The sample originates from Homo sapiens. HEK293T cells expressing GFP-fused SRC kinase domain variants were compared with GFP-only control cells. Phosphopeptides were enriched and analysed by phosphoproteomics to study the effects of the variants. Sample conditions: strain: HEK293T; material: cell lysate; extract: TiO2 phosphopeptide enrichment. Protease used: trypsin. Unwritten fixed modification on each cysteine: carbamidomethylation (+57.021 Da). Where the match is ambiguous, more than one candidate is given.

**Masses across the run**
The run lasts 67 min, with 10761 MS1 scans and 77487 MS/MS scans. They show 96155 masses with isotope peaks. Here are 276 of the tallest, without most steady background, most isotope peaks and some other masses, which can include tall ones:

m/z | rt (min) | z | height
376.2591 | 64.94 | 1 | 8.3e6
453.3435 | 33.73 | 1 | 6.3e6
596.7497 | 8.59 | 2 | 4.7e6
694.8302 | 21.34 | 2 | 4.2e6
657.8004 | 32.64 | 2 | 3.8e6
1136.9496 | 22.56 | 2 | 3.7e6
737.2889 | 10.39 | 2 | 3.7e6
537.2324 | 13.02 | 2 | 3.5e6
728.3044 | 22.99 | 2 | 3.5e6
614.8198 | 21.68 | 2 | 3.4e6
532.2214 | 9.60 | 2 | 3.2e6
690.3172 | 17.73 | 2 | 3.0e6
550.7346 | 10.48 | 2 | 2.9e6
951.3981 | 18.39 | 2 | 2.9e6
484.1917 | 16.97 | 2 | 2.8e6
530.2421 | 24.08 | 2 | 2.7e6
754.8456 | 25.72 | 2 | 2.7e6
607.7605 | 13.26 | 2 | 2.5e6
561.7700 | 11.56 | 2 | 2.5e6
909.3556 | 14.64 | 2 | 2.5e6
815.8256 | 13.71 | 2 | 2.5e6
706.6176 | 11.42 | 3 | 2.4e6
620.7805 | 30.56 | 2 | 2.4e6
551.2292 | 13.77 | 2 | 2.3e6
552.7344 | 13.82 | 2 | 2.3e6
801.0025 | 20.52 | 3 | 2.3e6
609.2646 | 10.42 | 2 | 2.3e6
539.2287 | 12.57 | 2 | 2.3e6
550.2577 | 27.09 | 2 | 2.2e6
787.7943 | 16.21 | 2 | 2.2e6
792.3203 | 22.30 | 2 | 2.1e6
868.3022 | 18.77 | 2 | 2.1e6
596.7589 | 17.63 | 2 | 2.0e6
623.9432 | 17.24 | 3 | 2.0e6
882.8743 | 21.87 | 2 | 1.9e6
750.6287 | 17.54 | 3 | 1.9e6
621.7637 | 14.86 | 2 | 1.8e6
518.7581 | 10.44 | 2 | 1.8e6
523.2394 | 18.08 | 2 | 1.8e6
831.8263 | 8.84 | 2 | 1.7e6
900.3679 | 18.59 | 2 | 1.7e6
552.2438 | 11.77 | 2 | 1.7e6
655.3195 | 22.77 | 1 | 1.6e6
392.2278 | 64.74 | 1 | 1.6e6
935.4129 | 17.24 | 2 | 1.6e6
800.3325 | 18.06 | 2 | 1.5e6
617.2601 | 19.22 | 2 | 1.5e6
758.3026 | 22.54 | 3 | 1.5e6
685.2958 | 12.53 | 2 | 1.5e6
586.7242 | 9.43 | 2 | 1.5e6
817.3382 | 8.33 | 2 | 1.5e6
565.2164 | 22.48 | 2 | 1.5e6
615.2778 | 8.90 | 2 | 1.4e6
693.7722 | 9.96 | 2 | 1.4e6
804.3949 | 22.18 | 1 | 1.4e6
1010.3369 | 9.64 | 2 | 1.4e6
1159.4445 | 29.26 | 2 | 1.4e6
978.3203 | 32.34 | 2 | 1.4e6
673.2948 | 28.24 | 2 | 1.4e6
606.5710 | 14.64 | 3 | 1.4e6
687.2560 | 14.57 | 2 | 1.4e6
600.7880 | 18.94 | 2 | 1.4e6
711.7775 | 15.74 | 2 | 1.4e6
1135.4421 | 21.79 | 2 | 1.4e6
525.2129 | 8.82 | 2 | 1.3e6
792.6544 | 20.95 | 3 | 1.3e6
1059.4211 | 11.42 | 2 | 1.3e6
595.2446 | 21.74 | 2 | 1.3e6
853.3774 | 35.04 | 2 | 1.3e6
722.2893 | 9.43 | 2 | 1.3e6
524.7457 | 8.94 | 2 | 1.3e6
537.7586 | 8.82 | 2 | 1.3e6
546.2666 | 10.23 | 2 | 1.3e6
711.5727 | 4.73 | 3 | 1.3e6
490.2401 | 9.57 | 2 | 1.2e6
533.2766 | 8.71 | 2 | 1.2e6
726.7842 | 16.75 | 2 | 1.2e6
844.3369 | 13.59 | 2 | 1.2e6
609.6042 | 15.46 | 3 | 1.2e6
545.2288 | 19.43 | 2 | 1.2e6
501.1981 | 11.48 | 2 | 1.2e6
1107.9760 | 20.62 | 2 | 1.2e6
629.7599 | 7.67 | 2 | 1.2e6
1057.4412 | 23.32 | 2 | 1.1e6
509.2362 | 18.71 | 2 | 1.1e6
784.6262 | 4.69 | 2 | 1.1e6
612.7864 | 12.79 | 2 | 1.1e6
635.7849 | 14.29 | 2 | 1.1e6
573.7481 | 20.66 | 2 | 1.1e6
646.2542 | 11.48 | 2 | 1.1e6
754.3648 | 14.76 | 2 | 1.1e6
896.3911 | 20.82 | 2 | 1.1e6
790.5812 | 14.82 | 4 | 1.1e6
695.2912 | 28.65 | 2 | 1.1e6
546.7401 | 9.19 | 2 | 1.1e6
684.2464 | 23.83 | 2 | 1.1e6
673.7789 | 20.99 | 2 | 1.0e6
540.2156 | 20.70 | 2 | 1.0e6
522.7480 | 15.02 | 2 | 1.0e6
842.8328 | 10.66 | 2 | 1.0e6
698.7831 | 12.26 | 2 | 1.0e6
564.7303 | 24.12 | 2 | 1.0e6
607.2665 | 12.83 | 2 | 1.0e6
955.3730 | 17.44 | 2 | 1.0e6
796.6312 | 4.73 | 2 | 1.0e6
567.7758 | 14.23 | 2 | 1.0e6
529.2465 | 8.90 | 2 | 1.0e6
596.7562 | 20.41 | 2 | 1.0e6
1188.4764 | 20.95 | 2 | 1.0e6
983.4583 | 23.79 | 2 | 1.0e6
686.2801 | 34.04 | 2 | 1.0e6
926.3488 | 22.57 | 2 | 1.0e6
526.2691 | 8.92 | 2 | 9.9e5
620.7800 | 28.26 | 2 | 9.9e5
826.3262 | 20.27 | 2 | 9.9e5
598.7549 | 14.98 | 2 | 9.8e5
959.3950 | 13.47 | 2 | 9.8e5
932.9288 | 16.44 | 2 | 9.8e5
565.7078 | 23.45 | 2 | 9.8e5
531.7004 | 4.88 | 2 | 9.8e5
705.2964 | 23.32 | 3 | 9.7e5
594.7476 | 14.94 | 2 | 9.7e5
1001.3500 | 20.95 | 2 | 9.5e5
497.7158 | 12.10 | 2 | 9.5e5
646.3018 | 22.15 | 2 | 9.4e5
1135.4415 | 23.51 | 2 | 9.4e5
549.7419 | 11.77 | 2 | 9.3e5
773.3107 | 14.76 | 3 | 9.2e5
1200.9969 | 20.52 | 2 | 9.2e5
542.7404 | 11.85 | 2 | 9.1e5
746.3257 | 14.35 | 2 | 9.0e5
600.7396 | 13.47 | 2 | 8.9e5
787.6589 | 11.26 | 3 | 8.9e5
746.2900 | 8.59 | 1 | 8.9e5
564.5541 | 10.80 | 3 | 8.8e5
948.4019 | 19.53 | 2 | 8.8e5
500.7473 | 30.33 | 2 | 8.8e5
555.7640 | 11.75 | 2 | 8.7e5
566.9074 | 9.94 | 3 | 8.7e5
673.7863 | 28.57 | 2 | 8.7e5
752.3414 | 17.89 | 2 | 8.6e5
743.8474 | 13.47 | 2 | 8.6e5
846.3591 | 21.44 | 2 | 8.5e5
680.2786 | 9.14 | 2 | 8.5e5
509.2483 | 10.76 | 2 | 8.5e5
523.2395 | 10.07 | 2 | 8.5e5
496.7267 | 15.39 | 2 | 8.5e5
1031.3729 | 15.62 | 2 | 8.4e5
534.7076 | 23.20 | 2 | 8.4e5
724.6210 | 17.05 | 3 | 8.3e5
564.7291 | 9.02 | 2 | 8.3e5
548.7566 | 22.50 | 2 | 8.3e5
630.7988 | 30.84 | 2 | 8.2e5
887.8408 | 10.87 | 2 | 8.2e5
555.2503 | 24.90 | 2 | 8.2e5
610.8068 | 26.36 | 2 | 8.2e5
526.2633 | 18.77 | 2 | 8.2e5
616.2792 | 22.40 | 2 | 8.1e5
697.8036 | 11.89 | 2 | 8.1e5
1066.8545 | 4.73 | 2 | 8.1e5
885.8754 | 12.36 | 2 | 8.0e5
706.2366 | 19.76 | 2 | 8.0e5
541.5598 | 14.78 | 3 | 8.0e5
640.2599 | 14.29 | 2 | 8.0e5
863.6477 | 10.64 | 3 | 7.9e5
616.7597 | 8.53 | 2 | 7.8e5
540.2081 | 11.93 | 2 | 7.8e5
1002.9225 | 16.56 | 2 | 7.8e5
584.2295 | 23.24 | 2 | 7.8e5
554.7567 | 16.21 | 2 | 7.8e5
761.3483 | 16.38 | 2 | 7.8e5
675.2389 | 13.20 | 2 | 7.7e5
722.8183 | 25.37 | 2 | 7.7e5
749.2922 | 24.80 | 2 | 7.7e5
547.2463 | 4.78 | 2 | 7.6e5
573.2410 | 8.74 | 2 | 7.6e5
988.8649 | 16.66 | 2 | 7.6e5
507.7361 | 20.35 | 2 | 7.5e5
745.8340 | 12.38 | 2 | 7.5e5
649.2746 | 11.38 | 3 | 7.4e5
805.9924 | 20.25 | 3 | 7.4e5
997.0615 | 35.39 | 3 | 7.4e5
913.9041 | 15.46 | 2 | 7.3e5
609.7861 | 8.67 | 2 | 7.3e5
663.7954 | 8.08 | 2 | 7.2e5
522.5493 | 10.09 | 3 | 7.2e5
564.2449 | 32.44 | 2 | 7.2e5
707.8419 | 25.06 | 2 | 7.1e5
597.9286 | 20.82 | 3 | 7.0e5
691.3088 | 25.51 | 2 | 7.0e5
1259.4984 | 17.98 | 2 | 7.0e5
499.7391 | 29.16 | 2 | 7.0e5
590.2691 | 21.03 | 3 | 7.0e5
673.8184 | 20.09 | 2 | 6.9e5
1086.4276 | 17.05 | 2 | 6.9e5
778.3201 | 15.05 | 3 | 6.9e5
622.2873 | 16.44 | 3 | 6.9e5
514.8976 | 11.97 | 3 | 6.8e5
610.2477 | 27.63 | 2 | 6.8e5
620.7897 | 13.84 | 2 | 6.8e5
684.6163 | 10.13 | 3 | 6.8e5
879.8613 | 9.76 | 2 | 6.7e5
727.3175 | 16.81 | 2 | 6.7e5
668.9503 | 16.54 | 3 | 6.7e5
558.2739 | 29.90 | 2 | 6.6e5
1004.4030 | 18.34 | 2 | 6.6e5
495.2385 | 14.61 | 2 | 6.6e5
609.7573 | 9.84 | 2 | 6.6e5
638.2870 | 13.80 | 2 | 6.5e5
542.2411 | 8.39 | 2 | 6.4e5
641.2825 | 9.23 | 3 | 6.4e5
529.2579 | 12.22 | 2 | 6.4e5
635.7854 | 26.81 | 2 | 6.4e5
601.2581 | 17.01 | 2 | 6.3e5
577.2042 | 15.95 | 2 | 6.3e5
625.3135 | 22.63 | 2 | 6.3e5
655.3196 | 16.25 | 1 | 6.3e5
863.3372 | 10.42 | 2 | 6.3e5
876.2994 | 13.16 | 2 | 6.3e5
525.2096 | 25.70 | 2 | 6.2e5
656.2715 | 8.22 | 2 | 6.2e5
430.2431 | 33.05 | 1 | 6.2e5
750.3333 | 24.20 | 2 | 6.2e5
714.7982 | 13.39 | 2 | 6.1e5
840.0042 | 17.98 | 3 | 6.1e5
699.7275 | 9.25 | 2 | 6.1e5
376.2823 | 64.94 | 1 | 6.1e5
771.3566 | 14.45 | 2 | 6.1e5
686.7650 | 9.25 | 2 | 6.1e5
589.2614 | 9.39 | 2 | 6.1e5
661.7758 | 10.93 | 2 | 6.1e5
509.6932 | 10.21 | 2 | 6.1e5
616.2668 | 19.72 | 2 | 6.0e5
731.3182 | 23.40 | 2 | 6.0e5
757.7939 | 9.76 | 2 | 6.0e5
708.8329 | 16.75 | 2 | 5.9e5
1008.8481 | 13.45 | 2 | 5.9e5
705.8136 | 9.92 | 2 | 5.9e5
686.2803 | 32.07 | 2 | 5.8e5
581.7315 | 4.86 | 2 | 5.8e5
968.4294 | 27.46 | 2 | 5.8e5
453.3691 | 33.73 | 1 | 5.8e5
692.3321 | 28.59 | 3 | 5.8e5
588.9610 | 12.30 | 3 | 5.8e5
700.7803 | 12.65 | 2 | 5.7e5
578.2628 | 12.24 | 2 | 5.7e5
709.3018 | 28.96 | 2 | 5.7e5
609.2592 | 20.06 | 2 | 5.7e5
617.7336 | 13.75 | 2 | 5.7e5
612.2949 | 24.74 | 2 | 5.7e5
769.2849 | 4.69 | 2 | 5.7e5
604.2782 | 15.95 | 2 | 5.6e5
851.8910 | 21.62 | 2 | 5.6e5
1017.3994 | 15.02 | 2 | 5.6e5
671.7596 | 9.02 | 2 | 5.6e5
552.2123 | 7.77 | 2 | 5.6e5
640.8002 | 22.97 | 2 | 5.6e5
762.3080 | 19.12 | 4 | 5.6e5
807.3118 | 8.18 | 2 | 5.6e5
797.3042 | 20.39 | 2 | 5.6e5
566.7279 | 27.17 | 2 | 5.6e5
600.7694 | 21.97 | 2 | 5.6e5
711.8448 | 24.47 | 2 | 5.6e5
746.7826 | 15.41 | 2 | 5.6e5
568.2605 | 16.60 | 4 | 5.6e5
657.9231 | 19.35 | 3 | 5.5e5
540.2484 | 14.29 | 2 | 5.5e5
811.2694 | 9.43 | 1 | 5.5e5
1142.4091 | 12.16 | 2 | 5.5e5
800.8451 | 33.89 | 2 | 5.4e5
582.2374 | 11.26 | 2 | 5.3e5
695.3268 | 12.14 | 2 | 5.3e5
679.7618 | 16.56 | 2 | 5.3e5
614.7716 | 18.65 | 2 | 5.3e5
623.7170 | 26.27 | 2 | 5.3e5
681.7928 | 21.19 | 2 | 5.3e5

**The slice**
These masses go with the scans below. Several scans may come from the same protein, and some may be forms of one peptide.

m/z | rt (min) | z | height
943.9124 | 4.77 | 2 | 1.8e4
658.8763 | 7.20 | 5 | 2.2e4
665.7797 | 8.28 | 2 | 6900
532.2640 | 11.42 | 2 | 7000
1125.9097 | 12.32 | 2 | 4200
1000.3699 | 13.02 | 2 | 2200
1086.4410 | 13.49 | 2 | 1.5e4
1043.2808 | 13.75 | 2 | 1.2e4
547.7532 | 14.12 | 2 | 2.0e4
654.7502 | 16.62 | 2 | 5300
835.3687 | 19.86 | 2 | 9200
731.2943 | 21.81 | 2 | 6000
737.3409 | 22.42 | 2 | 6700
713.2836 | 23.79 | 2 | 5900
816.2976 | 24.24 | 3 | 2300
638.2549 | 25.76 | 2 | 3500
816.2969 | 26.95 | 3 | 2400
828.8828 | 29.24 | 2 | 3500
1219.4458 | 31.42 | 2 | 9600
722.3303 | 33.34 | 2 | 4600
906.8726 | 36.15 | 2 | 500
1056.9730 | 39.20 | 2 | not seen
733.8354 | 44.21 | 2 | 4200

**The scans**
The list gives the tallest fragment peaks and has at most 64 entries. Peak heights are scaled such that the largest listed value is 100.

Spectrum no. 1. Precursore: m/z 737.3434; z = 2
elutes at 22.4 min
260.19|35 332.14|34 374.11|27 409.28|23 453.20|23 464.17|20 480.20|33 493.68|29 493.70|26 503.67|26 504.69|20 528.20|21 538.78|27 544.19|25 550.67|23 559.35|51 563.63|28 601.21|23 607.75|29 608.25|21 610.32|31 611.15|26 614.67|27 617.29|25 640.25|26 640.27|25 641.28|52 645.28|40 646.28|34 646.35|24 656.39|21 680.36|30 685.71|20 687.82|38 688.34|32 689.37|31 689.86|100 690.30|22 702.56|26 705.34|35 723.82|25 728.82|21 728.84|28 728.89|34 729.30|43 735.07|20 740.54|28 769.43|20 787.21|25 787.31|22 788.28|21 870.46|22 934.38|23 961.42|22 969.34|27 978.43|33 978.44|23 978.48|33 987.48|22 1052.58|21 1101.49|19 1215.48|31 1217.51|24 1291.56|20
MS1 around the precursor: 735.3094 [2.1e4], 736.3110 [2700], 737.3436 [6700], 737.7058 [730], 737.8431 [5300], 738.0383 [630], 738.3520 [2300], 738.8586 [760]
Explained peaks: 260.19 (y2); 493.68 (b8++); 559.35 (y5); 607.75 (b10++); 728.82 (precursor-NH3++); 969.34 (b8-NH3)
Putative IDs:
* RYDGS[+79.9663]QQALDLK (0.60)
* RY[+79.9663]DGSQQALDLK (0.25)
Source protein: Nuclear RNA export factor 1 (NXF1, Q9UBU9)

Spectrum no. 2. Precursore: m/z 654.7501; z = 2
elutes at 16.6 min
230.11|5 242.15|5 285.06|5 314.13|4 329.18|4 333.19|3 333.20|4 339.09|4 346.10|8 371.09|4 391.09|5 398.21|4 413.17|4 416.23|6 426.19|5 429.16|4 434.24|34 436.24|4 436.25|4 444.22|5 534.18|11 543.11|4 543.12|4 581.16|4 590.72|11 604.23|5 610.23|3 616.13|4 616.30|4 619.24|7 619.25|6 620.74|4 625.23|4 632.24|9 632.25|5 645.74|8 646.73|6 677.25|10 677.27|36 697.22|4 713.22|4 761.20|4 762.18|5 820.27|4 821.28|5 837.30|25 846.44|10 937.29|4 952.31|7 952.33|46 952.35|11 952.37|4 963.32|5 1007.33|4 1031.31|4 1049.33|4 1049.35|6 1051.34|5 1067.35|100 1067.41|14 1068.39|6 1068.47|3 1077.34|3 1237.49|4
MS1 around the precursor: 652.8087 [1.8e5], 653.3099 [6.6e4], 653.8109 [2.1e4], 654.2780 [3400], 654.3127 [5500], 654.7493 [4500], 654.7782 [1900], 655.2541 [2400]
Explained peaks: 242.15 (b3); 333.19 (y3); 391.09 (DDC internal); 416.23 (y4-H2O); 434.24 (y4); 534.18 (y8++); 590.72 (y9++); 610.23 (y10-H2O++); 619.24 (y10++); 632.24 (b6); 645.74 (precursor-H2O++); 677.27 (y5); 820.27 (y6-NH3); 837.30 (y6); 952.33 (y7); 1049.33 (y8-H2O); 1067.35 (y8)
Putative IDs:
* AGIDDCY[+79.9663]TSAR (0.99)
Source protein: Small ribosomal subunit protein uS5 (RPS2, P15880)

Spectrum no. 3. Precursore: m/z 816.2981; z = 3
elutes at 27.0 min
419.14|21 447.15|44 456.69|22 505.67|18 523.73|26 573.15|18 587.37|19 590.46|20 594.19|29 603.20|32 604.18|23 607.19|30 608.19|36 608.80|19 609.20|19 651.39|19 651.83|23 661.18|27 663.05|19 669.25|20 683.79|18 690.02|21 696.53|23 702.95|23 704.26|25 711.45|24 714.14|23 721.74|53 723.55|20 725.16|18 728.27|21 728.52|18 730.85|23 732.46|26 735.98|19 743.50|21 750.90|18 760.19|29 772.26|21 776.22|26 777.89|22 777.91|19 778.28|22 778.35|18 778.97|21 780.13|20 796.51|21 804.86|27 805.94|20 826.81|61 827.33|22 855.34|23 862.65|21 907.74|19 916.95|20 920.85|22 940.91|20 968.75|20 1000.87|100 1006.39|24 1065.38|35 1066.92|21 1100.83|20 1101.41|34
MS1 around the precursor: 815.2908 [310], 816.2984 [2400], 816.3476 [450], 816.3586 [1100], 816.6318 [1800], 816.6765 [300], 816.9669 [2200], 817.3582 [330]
Explained peaks: 447.15 (b4); 607.19 (b5); 721.74 (y11++); 778.28 (y12++); 826.81 (y13++); 920.85 (y15++); 1000.87 (y16++); 1065.38 (y17++)
Putative IDs:
* DMAECSTPLPEDCS[+79.9663]PTHS[+79.9663]PR (0.65)
* DMAECSTPLPEDCS[+79.9663]PT[+79.9663]HSPR (0.10)
* DMAECSTPLPEDCSPT[+79.9663]HS[+79.9663]PR (0.10)
Source protein: A-kinase anchor protein 13 (AKAP13, Q12802)

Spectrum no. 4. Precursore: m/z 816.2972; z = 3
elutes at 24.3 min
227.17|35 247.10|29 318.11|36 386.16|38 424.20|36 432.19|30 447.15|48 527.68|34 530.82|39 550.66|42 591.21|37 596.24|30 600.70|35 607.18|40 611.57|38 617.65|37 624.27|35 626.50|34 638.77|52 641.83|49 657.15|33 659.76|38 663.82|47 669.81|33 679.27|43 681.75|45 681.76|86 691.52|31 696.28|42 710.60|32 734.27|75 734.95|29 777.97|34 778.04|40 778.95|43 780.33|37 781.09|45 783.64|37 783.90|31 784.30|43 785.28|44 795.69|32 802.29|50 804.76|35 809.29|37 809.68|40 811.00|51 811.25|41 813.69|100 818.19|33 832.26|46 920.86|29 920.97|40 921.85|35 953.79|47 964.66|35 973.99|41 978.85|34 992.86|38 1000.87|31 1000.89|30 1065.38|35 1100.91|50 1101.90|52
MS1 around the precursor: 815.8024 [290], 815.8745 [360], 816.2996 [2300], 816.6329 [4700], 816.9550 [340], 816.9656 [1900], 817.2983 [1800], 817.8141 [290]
Explained peaks: 318.11 (b3); 447.15 (b4); 607.18 (b5); 681.76 (y11++); 710.60 (y17+++); 734.27 (y18+++); 783.64 (precursor-H3PO4+++); 920.86 (y15++); 1000.87 (y16++); 1065.38 (y17++); 1100.91 (y18++)
Putative IDs:
* DMAECST[+79.9663]PLPEDCS[+79.9663]PTHSPR (0.35)
* DMAECST[+79.9663]PLPEDCSPTHS[+79.9663]PR (0.20)
* DMAECSTPLPEDCS[+79.9663]PTHS[+79.9663]PR (0.10)
* DMAECS[+79.9663]TPLPEDCS[+79.9663]PTHSPR (0.10)
* something else (0.25)
Source protein: A-kinase anchor protein 13 (AKAP13, Q12802), if the peptide is right

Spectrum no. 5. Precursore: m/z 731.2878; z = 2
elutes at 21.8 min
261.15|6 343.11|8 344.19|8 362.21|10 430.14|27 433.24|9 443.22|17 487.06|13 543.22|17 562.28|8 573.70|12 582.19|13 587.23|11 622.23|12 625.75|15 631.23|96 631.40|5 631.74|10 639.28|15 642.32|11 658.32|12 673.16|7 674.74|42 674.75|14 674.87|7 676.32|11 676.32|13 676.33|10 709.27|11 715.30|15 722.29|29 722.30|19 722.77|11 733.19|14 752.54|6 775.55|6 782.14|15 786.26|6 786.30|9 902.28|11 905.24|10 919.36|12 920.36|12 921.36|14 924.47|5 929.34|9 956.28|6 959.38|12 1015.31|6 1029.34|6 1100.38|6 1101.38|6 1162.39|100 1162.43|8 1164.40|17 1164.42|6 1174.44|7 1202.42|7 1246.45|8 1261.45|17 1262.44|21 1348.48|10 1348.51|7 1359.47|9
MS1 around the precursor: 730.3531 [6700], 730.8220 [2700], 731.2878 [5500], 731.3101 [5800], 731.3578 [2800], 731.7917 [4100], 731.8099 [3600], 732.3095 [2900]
Explained peaks: 261.15 (y3); 344.19 (y4-H2O); 430.14 (SVY[+79.9663] internal); 433.24 (y5); 487.06 (Y[+79.9663]Y[+79.9663] internal); 543.22 (b4); 562.28 (y6); 622.23 (y10-H2O++); 631.23 (y10++); 658.32 (y7-H2O); 674.74 (y11++); 676.32 (y7); 722.29 (precursor-H2O++); 722.77 (precursor-NH3++); 786.26 (b5); 919.36 (y8); 920.36 (y8 isotope); 921.36 (y8 2nd isotope); 1029.34 (b7); 1100.38 (b8); 1162.39 (y9); 1261.45 (y10); 1348.48 (y11)
Putative IDs:
* ISVY[+79.9663]Y[+79.9663]NEATGGK (0.99)
Source protein: Tubulin beta chain (TUBB, P07437)

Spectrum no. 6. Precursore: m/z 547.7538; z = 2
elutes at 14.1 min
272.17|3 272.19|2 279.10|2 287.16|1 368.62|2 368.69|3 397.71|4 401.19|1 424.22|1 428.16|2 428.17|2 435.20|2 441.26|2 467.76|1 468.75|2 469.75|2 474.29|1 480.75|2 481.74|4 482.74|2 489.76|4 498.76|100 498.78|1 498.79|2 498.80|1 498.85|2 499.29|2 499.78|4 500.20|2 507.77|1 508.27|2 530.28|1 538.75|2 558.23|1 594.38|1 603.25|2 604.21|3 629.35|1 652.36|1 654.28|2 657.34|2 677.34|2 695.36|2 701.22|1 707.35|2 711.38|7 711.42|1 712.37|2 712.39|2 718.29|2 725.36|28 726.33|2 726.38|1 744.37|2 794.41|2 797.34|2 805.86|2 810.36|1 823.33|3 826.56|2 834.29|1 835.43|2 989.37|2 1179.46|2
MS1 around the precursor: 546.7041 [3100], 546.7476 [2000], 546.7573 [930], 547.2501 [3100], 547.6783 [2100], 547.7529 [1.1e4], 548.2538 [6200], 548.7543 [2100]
Explained peaks: 272.17 (y2); 498.76 (precursor-H3PO4++); 538.75 (precursor-H2O++); 711.38 (y7-H3PO4); 725.36 (b7-H3PO4); 823.33 (b7)
Putative IDs:
* [+42.0106]-SRPSSVS[+79.9663]PR (0.40)
* [+42.0106]-S[+79.9663]RPSSVSPR (0.20)
* [+42.0106]-SRPS[+79.9663]SVSPR (0.10)
* [+42.0106]-SRPSS[+79.9663]VSPR (0.05)
* something else (0.25)
Source protein: 3'-5' RNA helicase YTHDC2 (YTHDC2, Q9H6S0), if the peptide is right

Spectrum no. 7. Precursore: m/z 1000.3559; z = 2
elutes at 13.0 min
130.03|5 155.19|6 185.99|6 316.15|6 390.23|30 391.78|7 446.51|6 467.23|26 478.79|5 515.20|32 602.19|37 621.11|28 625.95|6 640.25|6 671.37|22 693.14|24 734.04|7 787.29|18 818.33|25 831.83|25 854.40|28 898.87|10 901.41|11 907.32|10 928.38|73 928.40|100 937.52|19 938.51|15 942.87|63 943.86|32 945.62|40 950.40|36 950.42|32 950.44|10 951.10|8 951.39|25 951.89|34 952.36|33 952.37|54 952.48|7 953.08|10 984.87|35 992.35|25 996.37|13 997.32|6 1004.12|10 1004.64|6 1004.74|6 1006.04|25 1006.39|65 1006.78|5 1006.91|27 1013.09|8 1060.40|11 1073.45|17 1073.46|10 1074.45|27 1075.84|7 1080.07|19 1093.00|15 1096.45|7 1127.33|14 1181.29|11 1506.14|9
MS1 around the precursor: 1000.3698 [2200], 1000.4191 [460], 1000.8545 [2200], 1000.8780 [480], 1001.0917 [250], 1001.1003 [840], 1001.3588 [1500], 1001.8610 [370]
Explained peaks: -
Putative IDs: no peptide assigned

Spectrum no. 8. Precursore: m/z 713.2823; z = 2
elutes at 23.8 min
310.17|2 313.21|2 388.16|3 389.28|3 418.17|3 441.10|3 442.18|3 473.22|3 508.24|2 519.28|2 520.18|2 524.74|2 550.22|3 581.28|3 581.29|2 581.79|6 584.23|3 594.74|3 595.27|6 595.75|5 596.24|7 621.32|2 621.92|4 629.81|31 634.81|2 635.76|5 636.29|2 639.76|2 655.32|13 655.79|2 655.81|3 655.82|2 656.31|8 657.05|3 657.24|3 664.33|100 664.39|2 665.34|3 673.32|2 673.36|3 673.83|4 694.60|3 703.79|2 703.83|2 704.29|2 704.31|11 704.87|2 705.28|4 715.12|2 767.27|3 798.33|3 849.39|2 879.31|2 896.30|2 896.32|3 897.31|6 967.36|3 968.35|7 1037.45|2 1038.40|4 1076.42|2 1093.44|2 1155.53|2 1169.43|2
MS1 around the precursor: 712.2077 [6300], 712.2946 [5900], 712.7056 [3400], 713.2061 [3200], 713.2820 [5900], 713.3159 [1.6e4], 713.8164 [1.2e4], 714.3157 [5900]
Explained peaks: 388.16 (b3); 442.18 (b4-NH3); 767.27 (y5); 798.33 (y6-H3PO4); 896.32 (y6); 967.36 (y7); 1038.40 (y8)
Putative IDs:
* LNCAAEDFYS[+79.9663]R (0.50)
* LNCAAEDFY[+79.9663]SR (0.35)
Source protein: Protein zwilch homolog (ZWILCH, Q9H900)

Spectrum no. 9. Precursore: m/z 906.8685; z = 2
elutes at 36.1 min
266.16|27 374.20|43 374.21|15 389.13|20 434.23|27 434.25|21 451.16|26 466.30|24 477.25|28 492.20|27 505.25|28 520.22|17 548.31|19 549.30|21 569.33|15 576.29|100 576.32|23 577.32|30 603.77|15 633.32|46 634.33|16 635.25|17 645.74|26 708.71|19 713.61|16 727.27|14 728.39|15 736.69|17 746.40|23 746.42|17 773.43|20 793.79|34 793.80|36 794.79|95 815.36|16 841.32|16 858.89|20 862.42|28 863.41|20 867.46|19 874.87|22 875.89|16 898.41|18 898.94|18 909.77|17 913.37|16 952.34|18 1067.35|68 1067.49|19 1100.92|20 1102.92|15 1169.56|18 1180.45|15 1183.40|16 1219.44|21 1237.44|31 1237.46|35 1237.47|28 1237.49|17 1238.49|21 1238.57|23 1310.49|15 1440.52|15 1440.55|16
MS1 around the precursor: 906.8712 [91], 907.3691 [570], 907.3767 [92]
Relative to scan 2, the neutral mass is about 504.24 Da heavier. Recurring here: that scan's y4 and y8. Moved by the same mass: scan 2's b3 to 746.40 (b7 here).
Explained peaks: 374.21 (b3); 434.23 (y4); 505.25 (b4); 576.29 (b5); 633.32 (b6); 645.74 (y11-H2O++); 728.39 (b7-H2O); 746.40 (b7); 793.79 (y13++); 841.32 (y14-H2O++); 1067.35 (y8); 1180.45 (y9); 1219.44 (y10-H2O); 1237.46 (y10)
Putative IDs:
* LLM[+15.9949]MAGIDDCY[+79.9663]TSAR (0.70)
* LLMM[+15.9949]AGIDDCY[+79.9663]TSAR (0.25)
Source protein: Small ribosomal subunit protein uS5 (RPS2, P15880)

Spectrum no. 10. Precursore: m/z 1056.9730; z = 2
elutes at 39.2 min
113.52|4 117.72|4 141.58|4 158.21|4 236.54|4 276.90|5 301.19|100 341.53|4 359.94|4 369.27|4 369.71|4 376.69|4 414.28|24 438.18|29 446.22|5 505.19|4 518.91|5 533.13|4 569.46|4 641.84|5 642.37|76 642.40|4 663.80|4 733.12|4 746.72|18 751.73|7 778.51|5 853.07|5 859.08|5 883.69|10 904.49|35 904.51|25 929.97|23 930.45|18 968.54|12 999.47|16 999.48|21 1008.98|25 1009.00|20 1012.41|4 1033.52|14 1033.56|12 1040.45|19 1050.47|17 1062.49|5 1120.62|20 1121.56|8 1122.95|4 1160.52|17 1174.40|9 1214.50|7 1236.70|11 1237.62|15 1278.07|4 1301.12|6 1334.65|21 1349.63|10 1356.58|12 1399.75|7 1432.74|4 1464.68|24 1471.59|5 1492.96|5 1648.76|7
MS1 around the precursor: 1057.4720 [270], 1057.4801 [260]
Explained peaks: 301.19 (y3); 414.28 (y4); 642.37 (y6); 904.49 (y8); 929.97 (y17++); 1033.52 (y9); 1349.63 (y12); 1471.59 (b13); 1648.76 (y15)
Putative IDs:
* SS[+79.9663]PLGQNDNSEYVPMLPGK (0.50)
* S[+79.9663]SPLGQNDNSEYVPMLPGK (0.40)
Source protein: Insulin receptor substrate 4 (IRS4, O14654)

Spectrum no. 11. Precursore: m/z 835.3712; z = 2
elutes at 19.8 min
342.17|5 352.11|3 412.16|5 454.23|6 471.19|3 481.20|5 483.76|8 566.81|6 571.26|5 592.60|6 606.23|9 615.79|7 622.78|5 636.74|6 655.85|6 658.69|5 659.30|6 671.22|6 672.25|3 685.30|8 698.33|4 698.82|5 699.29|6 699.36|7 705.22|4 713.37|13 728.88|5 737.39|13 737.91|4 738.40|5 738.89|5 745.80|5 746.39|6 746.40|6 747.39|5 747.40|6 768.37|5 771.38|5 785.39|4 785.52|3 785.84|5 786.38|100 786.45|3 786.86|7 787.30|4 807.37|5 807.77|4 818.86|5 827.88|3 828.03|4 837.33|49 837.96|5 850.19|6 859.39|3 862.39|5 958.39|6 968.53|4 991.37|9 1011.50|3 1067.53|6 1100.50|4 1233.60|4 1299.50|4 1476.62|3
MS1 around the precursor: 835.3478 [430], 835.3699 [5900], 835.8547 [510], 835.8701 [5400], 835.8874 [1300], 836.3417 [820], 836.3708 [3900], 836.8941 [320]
Explained peaks: 342.17 (b4-H3PO4); 483.76 (y8++); 566.81 (y10-H3PO4++); 606.23 (b6-H3PO4); 615.79 (y10++); 699.29 (y11++); 713.37 (y6); 786.38 (precursor-H3PO4++); 859.39 (b8-H3PO4); 1299.50 (b11)
Putative IDs:
* GSKS[+79.9663]PS[+79.9663]PRPNMPVR (0.75)
* GS[+79.9663]KSPS[+79.9663]PRPNMPVR (0.15)
Source protein: 3'-5' RNA helicase YTHDC2 (YTHDC2, Q9H6S0)

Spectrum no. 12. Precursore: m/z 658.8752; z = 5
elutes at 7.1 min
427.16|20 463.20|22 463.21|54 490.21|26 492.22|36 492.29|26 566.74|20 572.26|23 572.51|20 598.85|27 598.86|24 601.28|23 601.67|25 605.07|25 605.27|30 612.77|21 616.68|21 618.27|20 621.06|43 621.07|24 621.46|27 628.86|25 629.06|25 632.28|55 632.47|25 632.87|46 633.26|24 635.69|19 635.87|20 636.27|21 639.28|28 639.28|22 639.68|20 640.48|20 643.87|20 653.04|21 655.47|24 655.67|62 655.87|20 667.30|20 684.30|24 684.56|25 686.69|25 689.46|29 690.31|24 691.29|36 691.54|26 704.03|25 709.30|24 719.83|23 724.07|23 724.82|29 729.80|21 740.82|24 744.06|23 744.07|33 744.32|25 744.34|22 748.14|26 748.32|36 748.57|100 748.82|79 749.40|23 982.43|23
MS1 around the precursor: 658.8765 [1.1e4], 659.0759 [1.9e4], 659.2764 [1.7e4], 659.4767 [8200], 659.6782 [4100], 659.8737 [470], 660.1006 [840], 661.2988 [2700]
Explained peaks: 463.21 (y11++); 598.85 (y36^5); 612.77 (y15++); 632.28 (y16-H2O++); 635.87 (y38^5); 639.28 (precursor-H3PO4^5); 639.28 (y8-NH3); 655.47 (precursor-NH3^5); 655.67 (precursor-NH3^5 isotope); 655.87 (precursor-NH3^5 2nd isotope); 982.43 (y12)
Putative IDs:
* DGQGT[+79.9663]AGGHGSGGGQRPGGGHGSGGGQGPGDGHGSGGGK (0.25)
* DGQGTAGGHGS[+79.9663]GGGQRPGGGHGSGGGQGPGDGHGSGGGK (0.25)
* DGQGTAGGHGSGGGQRPGGGHGS[+79.9663]GGGQGPGDGHGSGGGK (0.10)
* something else (0.40)
Source protein: Insulin receptor substrate 4 (IRS4, O14654), if the peptide is right

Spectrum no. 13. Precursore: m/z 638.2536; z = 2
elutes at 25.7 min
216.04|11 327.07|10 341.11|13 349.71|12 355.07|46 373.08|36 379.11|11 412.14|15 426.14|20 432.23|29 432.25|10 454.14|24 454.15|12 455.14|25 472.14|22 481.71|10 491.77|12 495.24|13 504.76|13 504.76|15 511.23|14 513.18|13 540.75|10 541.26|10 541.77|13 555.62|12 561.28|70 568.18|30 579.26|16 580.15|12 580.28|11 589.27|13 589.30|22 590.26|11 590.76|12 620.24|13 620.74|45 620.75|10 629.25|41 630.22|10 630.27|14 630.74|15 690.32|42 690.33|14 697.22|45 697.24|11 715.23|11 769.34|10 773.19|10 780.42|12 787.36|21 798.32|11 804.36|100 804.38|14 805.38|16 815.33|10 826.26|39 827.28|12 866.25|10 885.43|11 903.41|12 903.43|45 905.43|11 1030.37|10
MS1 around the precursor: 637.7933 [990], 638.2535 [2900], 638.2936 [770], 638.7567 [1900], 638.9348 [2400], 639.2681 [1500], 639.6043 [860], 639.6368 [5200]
Explained peaks: 216.04 (immonium Y(ph)); 355.07 (b2-H2O); 373.08 (b2); 432.23 (y3); 454.14 (b3-H2O); 472.14 (b3); 561.28 (y4); 568.18 (b4-H2O); 589.27 (precursor-H3PO4++); 629.25 (precursor-H2O++); 690.32 (y5); 697.22 (b5-H2O); 715.23 (b5); 804.36 (y6); 826.26 (b6-H2O); 885.43 (y7-H2O); 903.43 (y7); 1030.37 (b7)
Putative IDs:
* EY[+79.9663]VNEEWAR (0.99)
Source protein: SH3 domain-containing protein 19 (SH3D19, Q5HYK7)

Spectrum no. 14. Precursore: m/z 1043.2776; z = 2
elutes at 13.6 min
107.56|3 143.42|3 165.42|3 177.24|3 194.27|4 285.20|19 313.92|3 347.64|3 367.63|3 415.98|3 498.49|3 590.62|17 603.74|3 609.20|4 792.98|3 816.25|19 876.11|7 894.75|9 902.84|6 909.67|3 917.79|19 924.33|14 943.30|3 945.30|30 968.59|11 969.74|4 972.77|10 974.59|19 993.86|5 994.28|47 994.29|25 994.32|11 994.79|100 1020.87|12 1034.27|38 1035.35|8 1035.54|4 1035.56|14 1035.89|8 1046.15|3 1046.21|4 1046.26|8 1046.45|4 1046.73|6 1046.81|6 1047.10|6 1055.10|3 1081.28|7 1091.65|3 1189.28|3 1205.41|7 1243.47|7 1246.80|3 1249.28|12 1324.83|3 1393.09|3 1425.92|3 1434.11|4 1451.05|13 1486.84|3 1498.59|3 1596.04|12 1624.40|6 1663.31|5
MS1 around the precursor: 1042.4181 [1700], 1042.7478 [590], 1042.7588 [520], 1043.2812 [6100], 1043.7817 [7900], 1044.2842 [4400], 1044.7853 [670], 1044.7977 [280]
Explained peaks: -
Putative IDs: not identified

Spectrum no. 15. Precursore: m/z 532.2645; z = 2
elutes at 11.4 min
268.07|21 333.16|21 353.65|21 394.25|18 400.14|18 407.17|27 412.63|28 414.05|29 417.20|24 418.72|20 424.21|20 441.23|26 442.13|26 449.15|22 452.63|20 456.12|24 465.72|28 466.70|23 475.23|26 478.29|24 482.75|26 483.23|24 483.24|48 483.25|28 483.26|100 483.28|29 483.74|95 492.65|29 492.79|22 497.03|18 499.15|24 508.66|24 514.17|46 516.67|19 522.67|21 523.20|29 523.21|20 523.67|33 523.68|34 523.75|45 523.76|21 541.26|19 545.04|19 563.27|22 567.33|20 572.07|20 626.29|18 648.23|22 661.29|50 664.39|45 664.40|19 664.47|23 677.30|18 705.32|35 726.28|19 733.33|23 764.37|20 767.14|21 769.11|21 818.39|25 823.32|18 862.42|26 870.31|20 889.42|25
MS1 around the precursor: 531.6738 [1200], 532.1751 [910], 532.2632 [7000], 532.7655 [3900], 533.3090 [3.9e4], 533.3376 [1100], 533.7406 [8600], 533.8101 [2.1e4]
Explained peaks: 400.14 (b2); 478.29 (y4-H2O); 483.28 (precursor-H3PO4++); 523.75 (precursor-NH3++); 567.33 (y5); 664.39 (y6); 818.39 (b6); 889.42 (b7)
Putative IDs:
* RY[+79.9663]PAHLAR (0.90)
Source protein: dCTP pyrophosphatase 1 (DCTPP1, Q9H773)

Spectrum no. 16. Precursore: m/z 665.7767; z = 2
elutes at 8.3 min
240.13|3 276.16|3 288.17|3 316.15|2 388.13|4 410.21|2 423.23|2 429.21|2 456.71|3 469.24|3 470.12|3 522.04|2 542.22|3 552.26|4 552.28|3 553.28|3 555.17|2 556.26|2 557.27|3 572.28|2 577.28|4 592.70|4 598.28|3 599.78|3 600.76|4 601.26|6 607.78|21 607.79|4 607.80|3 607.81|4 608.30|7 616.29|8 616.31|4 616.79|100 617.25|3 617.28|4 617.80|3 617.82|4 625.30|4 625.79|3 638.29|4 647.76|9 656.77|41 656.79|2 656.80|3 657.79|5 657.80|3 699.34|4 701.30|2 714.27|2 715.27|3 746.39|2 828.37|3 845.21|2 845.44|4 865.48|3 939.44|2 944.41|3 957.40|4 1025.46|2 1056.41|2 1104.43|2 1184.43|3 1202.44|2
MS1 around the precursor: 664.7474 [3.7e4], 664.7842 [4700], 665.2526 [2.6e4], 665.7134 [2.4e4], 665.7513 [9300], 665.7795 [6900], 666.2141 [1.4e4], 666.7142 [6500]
Explained peaks: 388.13 (b3); 423.23 (y8-H3PO4++); 542.22 (y4); 552.26 (y10-H3PO4++); 616.29 (y6-H3PO4); 616.79 (precursor-H3PO4++); 617.28 (b5); 656.77 (precursor-H2O++); 714.27 (y6); 845.44 (y8-H3PO4); 1184.43 (b10)
Putative IDs:
* EEETKGDS[+79.9663]VEK (0.98)
Source protein: Zinc finger CCCH domain-containing protein 14 (ZC3H14, Q6PJT7)

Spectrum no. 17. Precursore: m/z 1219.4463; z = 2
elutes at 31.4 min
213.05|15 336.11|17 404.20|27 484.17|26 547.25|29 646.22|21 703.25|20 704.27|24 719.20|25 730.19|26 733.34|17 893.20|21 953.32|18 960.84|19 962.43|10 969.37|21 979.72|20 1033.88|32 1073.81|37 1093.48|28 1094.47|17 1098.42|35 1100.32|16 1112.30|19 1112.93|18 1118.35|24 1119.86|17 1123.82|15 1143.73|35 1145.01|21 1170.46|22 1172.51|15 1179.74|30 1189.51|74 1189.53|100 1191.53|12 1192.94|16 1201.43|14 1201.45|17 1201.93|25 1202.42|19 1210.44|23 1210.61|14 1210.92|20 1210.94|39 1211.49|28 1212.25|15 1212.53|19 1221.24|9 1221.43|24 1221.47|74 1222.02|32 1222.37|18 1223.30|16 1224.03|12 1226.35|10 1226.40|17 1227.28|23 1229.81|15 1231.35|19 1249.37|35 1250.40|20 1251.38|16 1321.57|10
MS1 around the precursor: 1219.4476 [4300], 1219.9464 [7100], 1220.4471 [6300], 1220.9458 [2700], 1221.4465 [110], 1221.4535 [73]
Explained peaks: 484.17 (b4-H2O); 547.25 (y6); 646.22 (b6); 703.25 (b7); 733.34 (y7); 1100.32 (b10-H2O); 1118.35 (b10); 1170.46 (precursor-H3PO4++); 1172.51 (y11-NH3); 1189.53 (y11); 1210.44 (precursor-H2O++); 1210.94 (precursor-NH3++); 1231.35 (b11-H2O); 1249.37 (b11)
Putative IDs:
* EDQEGSGGDY[+79.9663]MPMNNWGSGNGR (0.90)
Source protein: Insulin receptor substrate 4 (IRS4, O14654)

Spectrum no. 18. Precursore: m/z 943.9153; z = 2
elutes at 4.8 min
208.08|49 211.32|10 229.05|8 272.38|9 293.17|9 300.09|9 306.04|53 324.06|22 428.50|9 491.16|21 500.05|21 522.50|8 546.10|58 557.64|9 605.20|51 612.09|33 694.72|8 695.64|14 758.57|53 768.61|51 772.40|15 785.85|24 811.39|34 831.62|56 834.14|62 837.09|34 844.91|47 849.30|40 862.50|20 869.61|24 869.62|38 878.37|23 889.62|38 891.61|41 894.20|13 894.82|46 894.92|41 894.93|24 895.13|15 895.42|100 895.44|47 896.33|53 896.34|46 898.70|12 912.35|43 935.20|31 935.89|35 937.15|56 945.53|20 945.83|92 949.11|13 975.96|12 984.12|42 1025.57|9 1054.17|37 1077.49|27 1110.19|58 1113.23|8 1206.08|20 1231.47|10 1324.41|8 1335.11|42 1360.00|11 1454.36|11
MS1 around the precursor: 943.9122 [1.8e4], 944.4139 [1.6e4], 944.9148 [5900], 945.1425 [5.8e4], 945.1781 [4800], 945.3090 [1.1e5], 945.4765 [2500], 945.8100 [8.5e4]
Explained peaks: 491.16 (b4); 772.40 (y6); 894.92 (precursor-H3PO4++)
Putative IDs:
* S[+79.9663]VSHGSNHTQKPDEQR (0.50)
* SVS[+79.9663]HGSNHTQKPDEQR (0.10)
* something else (0.40)
Source protein: Protein PRRC2C (PRRC2C, Q9Y520), if the peptide is right

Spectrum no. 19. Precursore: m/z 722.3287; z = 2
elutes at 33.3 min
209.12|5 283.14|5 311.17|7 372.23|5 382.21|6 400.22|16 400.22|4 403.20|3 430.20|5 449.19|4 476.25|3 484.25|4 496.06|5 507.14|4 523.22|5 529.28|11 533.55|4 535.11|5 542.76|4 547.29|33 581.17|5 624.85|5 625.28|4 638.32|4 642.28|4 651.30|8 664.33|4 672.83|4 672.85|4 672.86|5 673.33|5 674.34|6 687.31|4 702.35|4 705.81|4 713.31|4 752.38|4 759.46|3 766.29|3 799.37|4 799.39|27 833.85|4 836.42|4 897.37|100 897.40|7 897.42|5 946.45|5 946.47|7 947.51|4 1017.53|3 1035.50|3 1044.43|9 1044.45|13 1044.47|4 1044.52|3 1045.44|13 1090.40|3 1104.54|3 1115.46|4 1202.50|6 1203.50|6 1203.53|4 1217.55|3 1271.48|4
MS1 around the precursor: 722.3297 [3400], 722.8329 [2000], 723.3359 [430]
Explained peaks: 311.17 (b4-H2O); 372.23 (a5); 382.21 (b5-H2O); 400.22 (b5); 449.19 (y7++); 529.28 (b6-H2O); 547.29 (b6); 642.28 (y11-H2O++); 651.30 (y11++); 673.33 (precursor-H3PO4++); 702.35 (y6-H3PO4); 713.31 (precursor-H2O++); 799.39 (y7-H3PO4); 897.37 (y7); 946.47 (y8-H3PO4); 1044.43 (y8); 1104.54 (y10-H3PO4); 1115.46 (y9); 1202.50 (y10); 1203.50 (y10 isotope)
Putative IDs:
* AAVSAFPTDS[+79.9663]LER (0.70)
* AAVSAFPT[+79.9663]DSLER (0.30)
Source protein: Insulin receptor substrate 4 (IRS4, O14654)

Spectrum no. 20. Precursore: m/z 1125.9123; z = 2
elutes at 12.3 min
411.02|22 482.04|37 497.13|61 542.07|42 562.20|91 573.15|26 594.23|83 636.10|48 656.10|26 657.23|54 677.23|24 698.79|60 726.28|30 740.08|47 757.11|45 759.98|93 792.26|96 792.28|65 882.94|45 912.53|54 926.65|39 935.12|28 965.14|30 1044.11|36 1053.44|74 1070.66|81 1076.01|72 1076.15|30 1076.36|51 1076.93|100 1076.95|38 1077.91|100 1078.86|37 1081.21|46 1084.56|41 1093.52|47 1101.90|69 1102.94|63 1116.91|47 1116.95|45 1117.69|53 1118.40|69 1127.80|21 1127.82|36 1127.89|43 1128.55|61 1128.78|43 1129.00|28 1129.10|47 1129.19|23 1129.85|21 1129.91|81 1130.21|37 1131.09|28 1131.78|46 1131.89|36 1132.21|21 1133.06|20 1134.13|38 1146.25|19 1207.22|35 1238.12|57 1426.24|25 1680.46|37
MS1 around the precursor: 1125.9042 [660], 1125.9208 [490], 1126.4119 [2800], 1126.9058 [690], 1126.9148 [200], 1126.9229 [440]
Explained peaks: 562.20 (y4); 677.23 (y5); 792.26 (y6); 1076.93 (precursor-H3PO4++); 1116.91 (precursor-H2O++)
Putative IDs:
* KFNHDGEEEEEDDDY[+79.9663]GSR (0.50)
* KFNHDGEEEEEDDDYGS[+79.9663]R (0.10)
* something else (0.40)
Source protein: Zinc finger CCCH domain-containing protein 14 (ZC3H14, Q6PJT7), if the peptide is right

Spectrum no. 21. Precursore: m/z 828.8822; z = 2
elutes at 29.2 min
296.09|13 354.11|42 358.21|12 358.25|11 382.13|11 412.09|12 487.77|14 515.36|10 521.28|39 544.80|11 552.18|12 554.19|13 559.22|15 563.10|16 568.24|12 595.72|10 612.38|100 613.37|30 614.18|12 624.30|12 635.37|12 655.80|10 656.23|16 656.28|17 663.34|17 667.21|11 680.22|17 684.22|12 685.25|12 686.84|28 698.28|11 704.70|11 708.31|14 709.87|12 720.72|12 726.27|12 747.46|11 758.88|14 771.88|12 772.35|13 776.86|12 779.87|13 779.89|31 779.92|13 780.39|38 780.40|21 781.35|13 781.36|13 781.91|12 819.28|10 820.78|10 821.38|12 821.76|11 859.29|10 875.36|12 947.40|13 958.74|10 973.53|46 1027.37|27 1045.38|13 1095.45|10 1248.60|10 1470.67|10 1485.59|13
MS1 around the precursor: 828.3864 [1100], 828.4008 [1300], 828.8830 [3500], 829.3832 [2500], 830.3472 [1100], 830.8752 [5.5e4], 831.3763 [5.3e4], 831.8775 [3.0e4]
Explained peaks: 354.11 (VSS[+79.9663] internal); 552.18 (b5-H2O); 612.38 (y6); 656.23 (a6); 684.22 (b6); 686.84 (y13-H3PO4++); 776.86 (y14-NH3++); 779.89 (precursor-H3PO4++); 780.39 (precursor-H3PO4++ isotope); 947.40 (b9-H3PO4); 973.53 (y9); 1027.37 (b9-H2O); 1045.38 (b9); 1470.67 (y13)
Putative IDs:
* SVSS[+79.9663]ENPTYPSAPLK (0.20)
* SVS[+79.9663]SENPTYPSAPLK (0.15)
* something else (0.65)
Source protein: SH3 domain-containing protein 19 (SH3D19, Q5HYK7), if the peptide is right

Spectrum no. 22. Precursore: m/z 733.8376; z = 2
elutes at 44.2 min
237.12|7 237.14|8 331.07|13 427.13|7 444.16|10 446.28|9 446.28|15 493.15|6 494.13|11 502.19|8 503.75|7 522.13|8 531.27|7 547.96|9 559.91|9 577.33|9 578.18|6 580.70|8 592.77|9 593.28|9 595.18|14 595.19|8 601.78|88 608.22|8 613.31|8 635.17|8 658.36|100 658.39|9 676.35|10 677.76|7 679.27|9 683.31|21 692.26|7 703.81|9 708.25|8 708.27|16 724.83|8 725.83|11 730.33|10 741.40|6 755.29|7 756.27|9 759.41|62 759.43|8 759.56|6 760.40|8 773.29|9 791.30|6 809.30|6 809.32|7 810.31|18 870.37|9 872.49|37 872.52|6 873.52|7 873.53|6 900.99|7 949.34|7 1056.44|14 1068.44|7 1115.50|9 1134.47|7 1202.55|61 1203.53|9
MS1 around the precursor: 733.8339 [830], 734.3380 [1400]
Explained peaks: 331.07 (SY[+79.9663] internal); 446.28 (y3); 592.77 (y9-H2O++); 595.18 (b4); 601.78 (y9++); 658.36 (y5); 683.31 (y10++); 708.27 (b5); 724.83 (precursor-H2O++); 741.40 (y6-H2O); 759.41 (y6); 791.30 (b6-H2O); 809.32 (b6); 872.49 (y7); 1115.50 (y8); 1134.47 (b9); 1202.55 (y9)
Putative IDs:
* TYSY[+79.9663]LTPDLWK (0.99)
Source protein: Small ribosomal subunit protein uS5 (RPS2, P15880)

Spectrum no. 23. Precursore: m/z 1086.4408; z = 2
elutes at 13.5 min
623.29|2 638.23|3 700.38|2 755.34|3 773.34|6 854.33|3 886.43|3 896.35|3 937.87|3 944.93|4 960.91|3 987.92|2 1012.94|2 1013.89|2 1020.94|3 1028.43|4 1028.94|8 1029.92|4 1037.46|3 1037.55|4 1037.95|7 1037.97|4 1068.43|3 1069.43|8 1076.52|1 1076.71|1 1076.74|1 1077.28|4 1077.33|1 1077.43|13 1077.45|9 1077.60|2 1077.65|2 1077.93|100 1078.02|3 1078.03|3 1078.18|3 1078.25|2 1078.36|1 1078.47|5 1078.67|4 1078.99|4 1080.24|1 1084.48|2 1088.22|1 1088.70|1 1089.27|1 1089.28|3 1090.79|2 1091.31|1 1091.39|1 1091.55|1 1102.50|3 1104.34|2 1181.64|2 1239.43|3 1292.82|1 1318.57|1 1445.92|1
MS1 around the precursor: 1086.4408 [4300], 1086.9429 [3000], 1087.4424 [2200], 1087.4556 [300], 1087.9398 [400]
Explained peaks: 638.23 (b5); 755.34 (y7-H2O); 773.34 (y7); 886.43 (y8); 1013.89 (y18-NH3++); 1037.46 (precursor-H3PO4++); 1037.97 (precursor-H3PO4++ isotope); 1077.43 (precursor-H2O++); 1077.93 (precursor-NH3++); 1084.48 (y10-H2O); 1102.50 (y10); 1318.57 (y12)
Putative IDs:
* QRGS[+79.9663]ETDTDSEIHESASDK (0.80)
* QRGSET[+79.9663]DTDSEIHESASDK (0.10)
Source protein: Protein PRRC2C (PRRC2C, Q9Y520)

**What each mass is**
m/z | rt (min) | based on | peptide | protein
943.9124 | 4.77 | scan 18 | S[+79.9663]VSHGSNHTQKPDEQR (only a guess) | PRRC2C, if the peptide is right
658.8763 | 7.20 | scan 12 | DGQGT[+79.9663]AGGHGSGGGQRPGGGHGSGGGQGPGDGHGSGGGK (only a guess) | IRS4, if the peptide is right
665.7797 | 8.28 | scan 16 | EEETKGDS[+79.9663]VEK | ZC3H14
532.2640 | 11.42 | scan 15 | RY[+79.9663]PAHLAR | DCTPP1
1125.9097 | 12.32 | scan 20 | KFNHDGEEEEEDDDY[+79.9663]GSR (only a guess) | ZC3H14, if the peptide is right
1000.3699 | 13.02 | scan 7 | unlabelled | -
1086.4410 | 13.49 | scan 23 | QRGS[+79.9663]ETDTDSEIHESASDK (site uncertain) | PRRC2C
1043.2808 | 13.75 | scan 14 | unlabelled | -
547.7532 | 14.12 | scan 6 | [+42.0106]-SRPSSVS[+79.9663]PR (only a guess) | YTHDC2, if the peptide is right
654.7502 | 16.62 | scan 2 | AGIDDCY[+79.9663]TSAR | RPS2
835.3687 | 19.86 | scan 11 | GSKS[+79.9663]PS[+79.9663]PRPNMPVR (site uncertain) | YTHDC2
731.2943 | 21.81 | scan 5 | ISVY[+79.9663]Y[+79.9663]NEATGGK | TUBB
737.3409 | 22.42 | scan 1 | RYDGS[+79.9663]QQALDLK (site uncertain) | NXF1
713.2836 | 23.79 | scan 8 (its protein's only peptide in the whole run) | LNCAAEDFYS[+79.9663]R (site uncertain) | ZWILCH (rests on one peptide)
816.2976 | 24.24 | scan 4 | DMAECST[+79.9663]PLPEDCS[+79.9663]PTHSPR (only a guess) | AKAP13, if the peptide is right
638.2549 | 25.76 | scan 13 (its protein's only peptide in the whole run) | EY[+79.9663]VNEEWAR | SH3D19 (rests on one peptide)
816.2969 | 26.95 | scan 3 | DMAECSTPLPEDCS[+79.9663]PTHS[+79.9663]PR (site uncertain) | AKAP13
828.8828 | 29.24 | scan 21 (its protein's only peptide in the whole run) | SVSS[+79.9663]ENPTYPSAPLK (only a guess) | SH3D19, if the peptide is right (rests on one peptide)
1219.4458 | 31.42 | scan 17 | EDQEGSGGDY[+79.9663]MPMNNWGSGNGR | IRS4
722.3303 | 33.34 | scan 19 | AAVSAFPTDS[+79.9663]LER (site uncertain) | IRS4
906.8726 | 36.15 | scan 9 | LLM[+15.9949]MAGIDDCY[+79.9663]TSAR (site uncertain) | RPS2
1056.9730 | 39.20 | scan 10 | SS[+79.9663]PLGQNDNSEYVPMLPGK (site uncertain) | IRS4
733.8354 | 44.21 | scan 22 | TYSY[+79.9663]LTPDLWK | RPS2

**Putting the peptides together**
- Scans 2, 9 and 22: 3 peptides of Small ribosomal subunit protein uS5 (RPS2, P15880). These scans cover residues 213-227 and 247-257 of its 293 residues.
- Scans 10, 17 and 19: 3 peptides of Insulin receptor substrate 4 (IRS4, O14654). These scans cover residues 478-499, 817-835 and 1098-1110 of its 1257 residues. Scan 12 may belong here too.